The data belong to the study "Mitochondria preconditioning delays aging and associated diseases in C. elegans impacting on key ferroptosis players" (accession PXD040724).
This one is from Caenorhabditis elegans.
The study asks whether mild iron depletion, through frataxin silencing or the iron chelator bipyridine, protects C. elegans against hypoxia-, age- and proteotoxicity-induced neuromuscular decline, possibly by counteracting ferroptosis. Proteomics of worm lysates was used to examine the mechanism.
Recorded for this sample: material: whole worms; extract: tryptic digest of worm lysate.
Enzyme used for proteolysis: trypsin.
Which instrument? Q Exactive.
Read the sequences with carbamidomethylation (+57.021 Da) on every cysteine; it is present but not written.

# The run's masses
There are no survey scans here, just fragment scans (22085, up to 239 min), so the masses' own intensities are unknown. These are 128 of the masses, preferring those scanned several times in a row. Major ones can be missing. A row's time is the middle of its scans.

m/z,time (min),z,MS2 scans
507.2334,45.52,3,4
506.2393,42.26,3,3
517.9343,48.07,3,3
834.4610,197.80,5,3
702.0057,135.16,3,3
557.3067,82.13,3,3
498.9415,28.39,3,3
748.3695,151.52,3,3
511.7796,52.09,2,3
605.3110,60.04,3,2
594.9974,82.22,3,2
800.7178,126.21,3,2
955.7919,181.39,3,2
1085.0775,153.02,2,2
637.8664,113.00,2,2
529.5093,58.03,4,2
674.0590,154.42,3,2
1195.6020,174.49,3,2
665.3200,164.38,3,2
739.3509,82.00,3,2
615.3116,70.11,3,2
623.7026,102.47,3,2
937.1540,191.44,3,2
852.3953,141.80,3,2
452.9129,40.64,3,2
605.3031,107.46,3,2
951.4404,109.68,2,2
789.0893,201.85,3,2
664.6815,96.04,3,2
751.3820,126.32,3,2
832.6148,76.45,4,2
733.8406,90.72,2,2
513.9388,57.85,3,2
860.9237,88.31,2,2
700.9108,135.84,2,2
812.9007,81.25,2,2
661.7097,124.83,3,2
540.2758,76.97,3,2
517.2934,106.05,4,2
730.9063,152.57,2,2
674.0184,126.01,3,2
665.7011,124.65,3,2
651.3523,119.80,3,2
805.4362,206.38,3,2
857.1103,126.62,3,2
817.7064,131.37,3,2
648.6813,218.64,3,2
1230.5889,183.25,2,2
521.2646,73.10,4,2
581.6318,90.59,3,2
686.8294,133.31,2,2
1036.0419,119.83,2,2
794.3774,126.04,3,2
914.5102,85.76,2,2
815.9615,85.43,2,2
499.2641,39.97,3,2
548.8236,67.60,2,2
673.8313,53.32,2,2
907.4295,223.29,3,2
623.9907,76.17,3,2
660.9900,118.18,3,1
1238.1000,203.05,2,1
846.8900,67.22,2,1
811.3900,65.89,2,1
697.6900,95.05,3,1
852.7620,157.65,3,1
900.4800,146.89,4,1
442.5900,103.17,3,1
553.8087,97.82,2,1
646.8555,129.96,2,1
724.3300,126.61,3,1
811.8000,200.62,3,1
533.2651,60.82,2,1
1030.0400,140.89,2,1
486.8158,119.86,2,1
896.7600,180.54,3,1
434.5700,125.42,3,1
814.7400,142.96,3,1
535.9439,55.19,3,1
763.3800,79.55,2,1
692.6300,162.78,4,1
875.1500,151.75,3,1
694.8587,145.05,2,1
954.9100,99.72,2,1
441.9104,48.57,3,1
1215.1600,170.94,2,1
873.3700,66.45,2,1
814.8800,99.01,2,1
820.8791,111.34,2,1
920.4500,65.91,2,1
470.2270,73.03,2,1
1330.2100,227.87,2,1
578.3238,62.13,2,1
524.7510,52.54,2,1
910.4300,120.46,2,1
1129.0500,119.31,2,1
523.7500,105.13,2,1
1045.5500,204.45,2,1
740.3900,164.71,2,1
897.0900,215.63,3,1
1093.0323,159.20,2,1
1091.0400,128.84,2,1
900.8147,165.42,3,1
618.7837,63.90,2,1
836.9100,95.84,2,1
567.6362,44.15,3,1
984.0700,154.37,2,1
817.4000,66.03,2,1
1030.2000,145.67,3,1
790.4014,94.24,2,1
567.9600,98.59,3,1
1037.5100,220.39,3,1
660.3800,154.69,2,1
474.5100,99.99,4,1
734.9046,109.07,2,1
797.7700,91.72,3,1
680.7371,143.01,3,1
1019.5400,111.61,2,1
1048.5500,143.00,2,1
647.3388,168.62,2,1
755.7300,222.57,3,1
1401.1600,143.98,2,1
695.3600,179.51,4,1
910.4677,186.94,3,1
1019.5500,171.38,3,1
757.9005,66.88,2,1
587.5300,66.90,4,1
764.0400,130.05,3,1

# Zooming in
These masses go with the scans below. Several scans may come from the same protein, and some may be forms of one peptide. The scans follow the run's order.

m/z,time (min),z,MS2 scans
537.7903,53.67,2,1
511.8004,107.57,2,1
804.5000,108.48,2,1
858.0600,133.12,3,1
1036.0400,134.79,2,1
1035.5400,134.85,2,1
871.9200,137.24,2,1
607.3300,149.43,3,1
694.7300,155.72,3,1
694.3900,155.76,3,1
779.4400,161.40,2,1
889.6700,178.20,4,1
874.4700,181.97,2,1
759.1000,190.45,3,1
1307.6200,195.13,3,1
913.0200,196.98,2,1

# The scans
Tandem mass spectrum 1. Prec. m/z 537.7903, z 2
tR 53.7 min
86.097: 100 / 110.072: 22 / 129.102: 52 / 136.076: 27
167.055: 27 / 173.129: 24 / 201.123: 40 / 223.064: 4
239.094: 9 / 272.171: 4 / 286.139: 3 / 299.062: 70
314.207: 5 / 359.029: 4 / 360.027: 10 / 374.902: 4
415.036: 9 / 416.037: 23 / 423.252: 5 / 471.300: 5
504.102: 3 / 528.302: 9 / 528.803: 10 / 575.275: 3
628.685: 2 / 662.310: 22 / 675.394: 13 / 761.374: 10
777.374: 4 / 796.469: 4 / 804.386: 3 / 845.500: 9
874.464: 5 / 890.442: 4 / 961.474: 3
Peaks accounted for:
m/z 86.10: Imm-L/I
m/z 201.12: b(2)
m/z 173.13: a(2)
m/z 662.31: y(6)
m/z 761.37: y(7)
m/z 874.46: y(8)
m/z 314.21: b(3)
m/z 575.28: y(5)
Putative IDs:
1) SLLVSEEAAR: 90%
From: TOG domain-containing protein (gcn-1, B3CJ34)
Probably mixed in: EVGLGFKAPR (2+), giving y(2) 272.17, b(3) 286.14, y(4) 471.30, y(6) 675.39, y(8) 845.50

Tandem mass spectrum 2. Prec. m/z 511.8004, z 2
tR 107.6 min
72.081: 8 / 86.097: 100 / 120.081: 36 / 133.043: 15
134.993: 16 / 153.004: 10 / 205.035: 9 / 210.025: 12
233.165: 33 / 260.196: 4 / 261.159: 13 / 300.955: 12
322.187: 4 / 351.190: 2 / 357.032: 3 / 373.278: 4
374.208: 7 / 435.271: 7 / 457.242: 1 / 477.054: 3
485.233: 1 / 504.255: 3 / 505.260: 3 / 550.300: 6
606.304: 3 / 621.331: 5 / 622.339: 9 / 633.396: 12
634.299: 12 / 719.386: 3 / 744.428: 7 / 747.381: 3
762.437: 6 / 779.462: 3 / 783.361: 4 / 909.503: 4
Peaks accounted for:
m/z 86.10: Imm-L/I
m/z 120.08: Imm-F
m/z 233.17: a(2)
m/z 261.16: b(2)
m/z 633.40: y(5)
m/z 374.21: int(PYI)
m/z 744.43: y(6)-H2O
m/z 762.44: y(6)
m/z 909.50: y(7)
m/z 260.20: y(2)
m/z 373.28: y(3)
Putative IDs:
1) LFEPYILK: 99%
From: TOG domain-containing protein (gcn-1, B3CJ34)

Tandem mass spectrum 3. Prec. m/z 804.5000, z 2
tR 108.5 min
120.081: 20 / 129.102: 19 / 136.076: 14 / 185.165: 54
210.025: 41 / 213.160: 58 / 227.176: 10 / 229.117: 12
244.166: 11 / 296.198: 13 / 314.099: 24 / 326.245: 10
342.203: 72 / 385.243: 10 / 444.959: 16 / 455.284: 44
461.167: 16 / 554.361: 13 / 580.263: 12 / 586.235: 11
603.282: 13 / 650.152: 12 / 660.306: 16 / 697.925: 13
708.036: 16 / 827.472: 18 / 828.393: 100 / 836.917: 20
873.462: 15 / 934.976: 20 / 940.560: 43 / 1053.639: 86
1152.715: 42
Peaks accounted for:
m/z 1053.64: y(9)
m/z 342.20: b(3)
m/z 213.16: b(2)
m/z 185.17: a(2)
m/z 455.28: b(4)
m/z 940.56: y(8)
m/z 1152.72: y(10)
m/z 129.10: y(1)-H2O
m/z 827.47: y(7)
m/z 296.20: int(PVV)
m/z 697.93: y(12)²⁺
m/z 554.36: b(5)
m/z 229.12: int(VE)
m/z 227.18: int(IL)
m/z 326.25: int(LVI)
Putative IDs:
1) LVELVILDRPVVNK isolated at M+1: 90%
From: TOG domain-containing protein (gcn-1, B3CJ34)

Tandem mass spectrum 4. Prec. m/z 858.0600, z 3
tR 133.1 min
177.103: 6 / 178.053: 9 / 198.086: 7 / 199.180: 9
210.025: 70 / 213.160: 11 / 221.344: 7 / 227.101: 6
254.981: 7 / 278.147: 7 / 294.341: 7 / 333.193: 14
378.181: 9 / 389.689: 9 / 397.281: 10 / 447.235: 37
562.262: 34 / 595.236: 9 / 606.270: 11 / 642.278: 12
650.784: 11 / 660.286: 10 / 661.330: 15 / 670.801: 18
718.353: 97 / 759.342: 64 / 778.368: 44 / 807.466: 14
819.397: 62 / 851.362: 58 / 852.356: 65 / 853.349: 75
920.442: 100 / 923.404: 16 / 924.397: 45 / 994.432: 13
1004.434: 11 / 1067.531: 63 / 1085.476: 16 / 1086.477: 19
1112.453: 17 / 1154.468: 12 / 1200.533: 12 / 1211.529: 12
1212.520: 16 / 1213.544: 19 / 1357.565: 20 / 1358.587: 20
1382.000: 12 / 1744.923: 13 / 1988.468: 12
Peaks accounted for: -
Putative IDs: unassigned
Part of the spectrum fits: VM(ox)FEHVYYNTGFFTTGVDNWK (3+), giving y(2) 333.19, y(3) 447.24, y(4) 562.26, b(5) 660.29, y(5) 661.33, y(6) 718.35, y(7) 819.40, y(8) 920.44, b(8) 1085.48

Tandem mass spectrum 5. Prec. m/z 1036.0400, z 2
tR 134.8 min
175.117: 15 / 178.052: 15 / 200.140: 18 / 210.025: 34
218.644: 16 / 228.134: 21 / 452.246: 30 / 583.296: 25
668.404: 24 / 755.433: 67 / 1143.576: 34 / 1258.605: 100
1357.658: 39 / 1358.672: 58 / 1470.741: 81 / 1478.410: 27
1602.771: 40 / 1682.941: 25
Peaks accounted for:
m/z 1258.61: y(11)
m/z 1470.74: y(13)
m/z 755.43: y(7)
m/z 1358.67: y(12) 13C
m/z 1357.66: y(12)
m/z 1143.58: y(10)
m/z 452.25: b(5)-NH3
m/z 583.30: b(6)-NH3
m/z 668.40: y(6)
m/z 228.13: b(2)
m/z 200.14: a(2)
m/z 175.12: y(1)
Putative IDs:
1) QVIGAMLVDECVSPSPLVR isolated at M+1: 90%
From: TOG domain-containing protein (gcn-1, B3CJ34)

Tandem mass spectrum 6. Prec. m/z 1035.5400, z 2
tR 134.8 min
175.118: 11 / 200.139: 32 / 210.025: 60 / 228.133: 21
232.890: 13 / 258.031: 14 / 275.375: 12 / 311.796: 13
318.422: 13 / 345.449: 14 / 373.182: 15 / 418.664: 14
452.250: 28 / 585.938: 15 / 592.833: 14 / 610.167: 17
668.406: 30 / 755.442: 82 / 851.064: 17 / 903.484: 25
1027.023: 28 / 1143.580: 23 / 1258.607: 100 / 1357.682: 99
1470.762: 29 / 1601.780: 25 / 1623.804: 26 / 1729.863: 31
Peaks accounted for:
m/z 1258.61: y(11)
m/z 1357.68: y(12)
m/z 755.44: y(7)
m/z 200.14: a(2)
m/z 1729.86: y(16)
m/z 668.41: y(6)
m/z 1470.76: y(13)
m/z 452.25: b(5)-NH3
m/z 1027.02: precursor-NH3²⁺
m/z 1601.78: y(14)
m/z 1143.58: y(10)
m/z 228.13: b(2)
m/z 175.12: y(1)
Putative IDs:
1) QVIGAMLVDECVSPSPLVR: 99%
From: TOG domain-containing protein (gcn-1, B3CJ34)

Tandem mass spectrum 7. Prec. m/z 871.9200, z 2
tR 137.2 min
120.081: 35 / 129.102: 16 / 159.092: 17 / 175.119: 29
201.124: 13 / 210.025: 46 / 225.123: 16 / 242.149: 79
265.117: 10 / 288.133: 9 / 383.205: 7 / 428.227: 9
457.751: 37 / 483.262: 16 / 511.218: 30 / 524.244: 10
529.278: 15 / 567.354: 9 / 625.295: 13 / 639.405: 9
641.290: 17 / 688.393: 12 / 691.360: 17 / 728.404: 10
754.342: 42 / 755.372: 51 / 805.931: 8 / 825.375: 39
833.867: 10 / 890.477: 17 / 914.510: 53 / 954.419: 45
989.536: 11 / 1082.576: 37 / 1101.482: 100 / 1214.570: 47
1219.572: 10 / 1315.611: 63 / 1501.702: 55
Peaks accounted for:
m/z 1101.48: y(9)
m/z 242.15: b(2)
m/z 1315.61: y(11)
m/z 1501.70: y(12)
m/z 1214.57: y(10)
m/z 954.42: y(8)
m/z 754.34: y(6)
m/z 825.38: y(7)
m/z 120.08: Imm-F
m/z 175.12: y(1)
m/z 159.09: Imm-W
m/z 225.12: b(2)-NH3
m/z 529.28: b(4)
m/z 625.30: y(5)
m/z 524.24: y(4)
m/z 265.12: int(TY)
m/z 288.13: int(WT)
m/z 428.23: b(3)
Putative IDs:
1) LQWTLFEAETYGER: 99%
From: TOG domain-containing protein (gcn-1, B3CJ34)

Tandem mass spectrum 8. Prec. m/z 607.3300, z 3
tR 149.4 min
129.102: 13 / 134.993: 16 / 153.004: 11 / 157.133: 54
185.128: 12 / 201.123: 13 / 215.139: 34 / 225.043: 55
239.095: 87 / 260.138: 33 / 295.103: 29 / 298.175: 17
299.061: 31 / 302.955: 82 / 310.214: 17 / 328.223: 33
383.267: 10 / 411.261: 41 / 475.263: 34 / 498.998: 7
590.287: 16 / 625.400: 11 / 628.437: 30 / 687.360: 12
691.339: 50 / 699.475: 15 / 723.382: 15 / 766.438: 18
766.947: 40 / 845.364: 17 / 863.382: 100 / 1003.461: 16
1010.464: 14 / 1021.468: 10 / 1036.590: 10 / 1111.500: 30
Peaks accounted for:
m/z 863.38: y(8)
m/z 157.13: a(2)
m/z 691.34: y(6)
m/z 411.26: int(LPSL)
m/z 475.26: y(4)
m/z 328.22: int(LIT)
m/z 1111.50: y(10)
m/z 298.18: int(LPS)
m/z 845.36: y(8)-H2O
m/z 310.21: int(LIT-H2O)
m/z 590.29: y(5)
m/z 1010.46: y(9)
m/z 185.13: b(2)
Putative IDs:
1) ALPSLLITFGDTDSNVR isolated at M+1: 90%
From: TOG domain-containing protein (gcn-1, B3CJ34)

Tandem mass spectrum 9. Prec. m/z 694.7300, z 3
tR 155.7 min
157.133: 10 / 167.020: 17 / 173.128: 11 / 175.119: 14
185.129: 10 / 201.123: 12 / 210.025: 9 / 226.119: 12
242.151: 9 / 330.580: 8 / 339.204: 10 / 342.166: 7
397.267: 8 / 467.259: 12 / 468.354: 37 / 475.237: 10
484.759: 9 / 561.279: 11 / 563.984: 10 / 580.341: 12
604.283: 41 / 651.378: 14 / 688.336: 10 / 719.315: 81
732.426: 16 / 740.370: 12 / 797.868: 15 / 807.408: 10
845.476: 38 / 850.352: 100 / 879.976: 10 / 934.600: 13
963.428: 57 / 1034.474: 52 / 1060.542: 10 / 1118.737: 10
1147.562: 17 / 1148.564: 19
Peaks accounted for:
m/z 850.35: y(6)
m/z 719.32: y(5)
m/z 963.43: y(7)
m/z 1034.47: y(8)
m/z 604.28: y(4)
m/z 468.35: b(4)
m/z 1148.56: y(9) 13C
m/z 1147.56: y(9)
m/z 175.12: y(1)
m/z 651.38: int(PQLQLA)
m/z 934.60: b(8)
m/z 226.12: int(PQ)
m/z 580.34: int(PQLQL)
m/z 467.26: int(PQLQ)
m/z 475.24: y(3)
m/z 1118.74: b(10)
m/z 185.13: int(LA)
m/z 807.41: y(13)²⁺
m/z 339.20: int(LPQ)
m/z 157.13: int(LA-CO)
m/z 242.15: int(QL)
Putative IDs:
1) KLLLPQLQLALMDENWR isolated at M+1: 99%
From: TOG domain-containing protein (gcn-1, B3CJ34)

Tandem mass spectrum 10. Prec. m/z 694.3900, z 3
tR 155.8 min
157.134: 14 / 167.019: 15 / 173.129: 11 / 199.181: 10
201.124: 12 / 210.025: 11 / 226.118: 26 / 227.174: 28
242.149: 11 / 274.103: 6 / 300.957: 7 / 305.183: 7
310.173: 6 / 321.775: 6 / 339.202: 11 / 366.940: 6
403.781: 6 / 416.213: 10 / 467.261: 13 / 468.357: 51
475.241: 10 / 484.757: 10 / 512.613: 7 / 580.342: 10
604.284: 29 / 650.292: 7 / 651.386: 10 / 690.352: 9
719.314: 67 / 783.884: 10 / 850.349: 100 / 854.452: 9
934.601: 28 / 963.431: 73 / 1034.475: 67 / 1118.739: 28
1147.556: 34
Peaks accounted for:
m/z 850.35: y(6)
m/z 963.43: y(7)
m/z 719.31: y(5)
m/z 1034.48: y(8)
m/z 468.36: b(4)
m/z 1147.56: y(9)
m/z 604.28: y(4)
m/z 1118.74: b(10)
m/z 227.17: int(LL)
m/z 934.60: b(8)
m/z 226.12: int(PQ)
m/z 467.26: int(PQLQ)
m/z 339.20: int(LPQ)
m/z 242.15: int(QL)
m/z 475.24: y(3)
m/z 199.18: int(LL-CO)
m/z 651.39: int(PQLQLA)
m/z 580.34: int(PQLQL)
m/z 403.78: b(7)²⁺
Putative IDs:
1) KLLLPQLQLALMDENWR: 99%
From: TOG domain-containing protein (gcn-1, B3CJ34)

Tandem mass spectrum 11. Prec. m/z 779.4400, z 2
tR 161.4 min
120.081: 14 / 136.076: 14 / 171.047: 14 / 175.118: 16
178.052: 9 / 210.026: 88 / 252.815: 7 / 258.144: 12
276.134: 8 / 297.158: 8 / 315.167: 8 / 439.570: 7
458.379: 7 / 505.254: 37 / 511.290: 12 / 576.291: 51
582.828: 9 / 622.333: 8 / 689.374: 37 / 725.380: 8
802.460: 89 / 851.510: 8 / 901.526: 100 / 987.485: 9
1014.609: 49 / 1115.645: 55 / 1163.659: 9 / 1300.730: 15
Peaks accounted for:
m/z 901.53: y(8)
m/z 802.46: y(7)
m/z 576.29: y(5)
m/z 1014.61: y(9)
m/z 505.25: y(4)
m/z 689.37: y(6)
m/z 175.12: y(1)
m/z 1300.73: y(12)
m/z 258.14: b(3)
m/z 315.17: b(4)
m/z 297.16: b(4)-H2O
Putative IDs:
1) SGIGQTLVLLAGLCR: 99%
From: TOG domain-containing protein (gcn-1, B3CJ34)

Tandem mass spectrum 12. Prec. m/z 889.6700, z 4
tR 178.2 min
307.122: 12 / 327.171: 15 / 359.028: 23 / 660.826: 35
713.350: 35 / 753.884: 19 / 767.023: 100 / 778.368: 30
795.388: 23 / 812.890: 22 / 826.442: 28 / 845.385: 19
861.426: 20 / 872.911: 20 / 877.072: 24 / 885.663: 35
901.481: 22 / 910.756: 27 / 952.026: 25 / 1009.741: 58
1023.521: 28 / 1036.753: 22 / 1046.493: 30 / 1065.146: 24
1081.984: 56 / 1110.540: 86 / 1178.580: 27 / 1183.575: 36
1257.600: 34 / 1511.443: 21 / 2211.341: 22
Peaks accounted for:
m/z 767.02: b(19)³⁺
m/z 1110.54: y(11)
m/z 1183.58: b(10)
m/z 660.83: b(11)²⁺
m/z 713.35: b(6)
m/z 1257.60: y(12)
m/z 778.37: y(8)-NH3
m/z 826.44: b(7)
m/z 1023.52: y(10)
m/z 910.76: y(24)³⁺
m/z 795.39: y(8)
m/z 812.89: b(14)-NH3²⁺
Putative IDs:
1) DRDVLNLPMEHYASMLFEHFSLDSGATNAFK: 90%
From: TOG domain-containing protein (gcn-1, B3CJ34)

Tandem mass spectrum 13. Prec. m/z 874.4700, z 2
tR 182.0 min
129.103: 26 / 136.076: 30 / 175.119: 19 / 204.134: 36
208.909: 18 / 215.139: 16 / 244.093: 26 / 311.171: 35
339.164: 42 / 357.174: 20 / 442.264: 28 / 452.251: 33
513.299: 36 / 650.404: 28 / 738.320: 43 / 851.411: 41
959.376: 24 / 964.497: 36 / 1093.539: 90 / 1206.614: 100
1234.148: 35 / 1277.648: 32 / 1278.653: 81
Peaks accounted for:
m/z 1206.61: y(10)
m/z 1093.54: y(9)
m/z 1278.65: y(11) 13C
m/z 738.32: y(6)
m/z 339.16: b(4)-H2O
m/z 851.41: y(7)
m/z 204.13: y(2)
m/z 964.50: y(8)
m/z 452.25: b(5)-H2O
m/z 1277.65: y(11)
m/z 129.10: y(1)-H2O
m/z 244.09: b(3)
m/z 357.17: b(4)
m/z 215.14: int(TI)
Putative IDs:
1) EGGLLALEILCCTIGK isolated at M+1: 99%
From: TOG domain-containing protein (gcn-1, B3CJ34)

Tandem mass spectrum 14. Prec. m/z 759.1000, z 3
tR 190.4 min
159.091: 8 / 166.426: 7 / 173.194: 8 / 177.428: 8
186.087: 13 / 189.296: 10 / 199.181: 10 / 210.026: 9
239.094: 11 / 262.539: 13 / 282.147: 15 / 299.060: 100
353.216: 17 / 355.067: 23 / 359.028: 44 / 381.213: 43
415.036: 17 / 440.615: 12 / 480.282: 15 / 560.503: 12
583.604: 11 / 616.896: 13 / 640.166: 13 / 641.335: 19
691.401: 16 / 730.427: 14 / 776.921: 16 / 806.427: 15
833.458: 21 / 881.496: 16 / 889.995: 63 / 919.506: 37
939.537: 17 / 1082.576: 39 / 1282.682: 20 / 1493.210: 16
Peaks accounted for:
m/z 890.00: y(16)²⁺
m/z 381.21: b(4)-NH3
m/z 1082.58: y(9)
m/z 919.51: y(8)
m/z 833.46: y(15)²⁺
m/z 641.34: y(11)²⁺
m/z 939.54: y(17)²⁺
m/z 776.92: y(14)²⁺
m/z 691.40: y(6)
m/z 881.50: y(16)-NH3²⁺
m/z 806.43: y(7)
m/z 480.28: b(5)-NH3
m/z 282.15: b(3)-NH3
m/z 186.09: b(2)
Putative IDs:
1) QGLVVLLGTLAQYIDSTEKVK: 99%
From: TOG domain-containing protein (gcn-1, B3CJ34)

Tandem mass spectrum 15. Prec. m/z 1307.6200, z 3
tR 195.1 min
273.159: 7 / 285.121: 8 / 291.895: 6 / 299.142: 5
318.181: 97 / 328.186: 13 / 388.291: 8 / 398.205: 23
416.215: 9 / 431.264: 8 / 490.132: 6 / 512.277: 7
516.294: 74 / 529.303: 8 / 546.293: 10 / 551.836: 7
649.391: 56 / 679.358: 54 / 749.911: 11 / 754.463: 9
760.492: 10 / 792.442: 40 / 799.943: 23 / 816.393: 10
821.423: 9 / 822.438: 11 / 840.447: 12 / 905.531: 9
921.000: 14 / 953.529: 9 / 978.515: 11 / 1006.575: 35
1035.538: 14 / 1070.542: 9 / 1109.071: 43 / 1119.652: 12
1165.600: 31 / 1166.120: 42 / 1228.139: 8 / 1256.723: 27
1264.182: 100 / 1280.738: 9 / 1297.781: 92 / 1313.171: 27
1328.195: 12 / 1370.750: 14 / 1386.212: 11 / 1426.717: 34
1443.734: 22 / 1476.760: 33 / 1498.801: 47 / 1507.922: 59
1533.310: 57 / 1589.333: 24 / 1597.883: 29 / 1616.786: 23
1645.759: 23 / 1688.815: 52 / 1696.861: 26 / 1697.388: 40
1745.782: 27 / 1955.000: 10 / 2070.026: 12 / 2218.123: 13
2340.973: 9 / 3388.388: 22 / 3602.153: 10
Peaks accounted for: -
Putative IDs: none found

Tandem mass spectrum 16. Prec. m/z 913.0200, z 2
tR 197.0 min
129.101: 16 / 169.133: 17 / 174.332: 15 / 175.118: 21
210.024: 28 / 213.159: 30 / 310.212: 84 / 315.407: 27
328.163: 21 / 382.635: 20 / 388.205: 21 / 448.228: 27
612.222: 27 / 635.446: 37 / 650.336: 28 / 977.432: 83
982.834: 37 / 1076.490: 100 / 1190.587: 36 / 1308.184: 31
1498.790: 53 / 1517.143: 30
Peaks accounted for:
m/z 1076.49: y(9)
m/z 310.21: int(VLP)
m/z 977.43: y(8)
m/z 1498.79: y(13)
m/z 635.45: b(6)
m/z 213.16: b(2)
m/z 448.23: y(3)
m/z 175.12: y(1)
Putative IDs:
1) LVLPVLIVAIDDDSWR isolated at M+1: 90%
From: TOG domain-containing protein (gcn-1, B3CJ34)

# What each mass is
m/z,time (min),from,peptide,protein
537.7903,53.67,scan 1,SLLVSEEAAR,gcn-1
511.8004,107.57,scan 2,LFEPYILK,gcn-1
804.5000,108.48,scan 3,LVELVILDRPVVNK isolated at M+1,gcn-1
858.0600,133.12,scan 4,unlabelled,-
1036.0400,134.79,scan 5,QVIGAMLVDECVSPSPLVR isolated at M+1,gcn-1
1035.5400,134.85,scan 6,QVIGAMLVDECVSPSPLVR,gcn-1
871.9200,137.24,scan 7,LQWTLFEAETYGER,gcn-1
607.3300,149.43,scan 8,ALPSLLITFGDTDSNVR isolated at M+1,gcn-1
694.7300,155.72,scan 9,KLLLPQLQLALMDENWR isolated at M+1,gcn-1
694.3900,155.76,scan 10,KLLLPQLQLALMDENWR,gcn-1
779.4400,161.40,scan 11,SGIGQTLVLLAGLCR,gcn-1
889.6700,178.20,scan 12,DRDVLNLPMEHYASMLFEHFSLDSGATNAFK,gcn-1
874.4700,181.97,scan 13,EGGLLALEILCCTIGK isolated at M+1,gcn-1
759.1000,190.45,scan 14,QGLVVLLGTLAQYIDSTEKVK,gcn-1
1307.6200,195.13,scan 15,unlabelled,-
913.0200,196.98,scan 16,LVLPVLIVAIDDDSWR isolated at M+1,gcn-1

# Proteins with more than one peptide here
- Scans 1, 2, 3, 5, 6, 7, 8, 9, 10, 11, 12, 13, 14 and 16: 12 peptides of TOG domain-containing protein (gcn-1, B3CJ34). These scans cover residues 533-546, 868-877, 1001-1031, 1131-1149, 1207-1221, 1287-1307, 1350-1363, 1405-1445, 1466-1481 and 1787-1803 of its 2634 residues.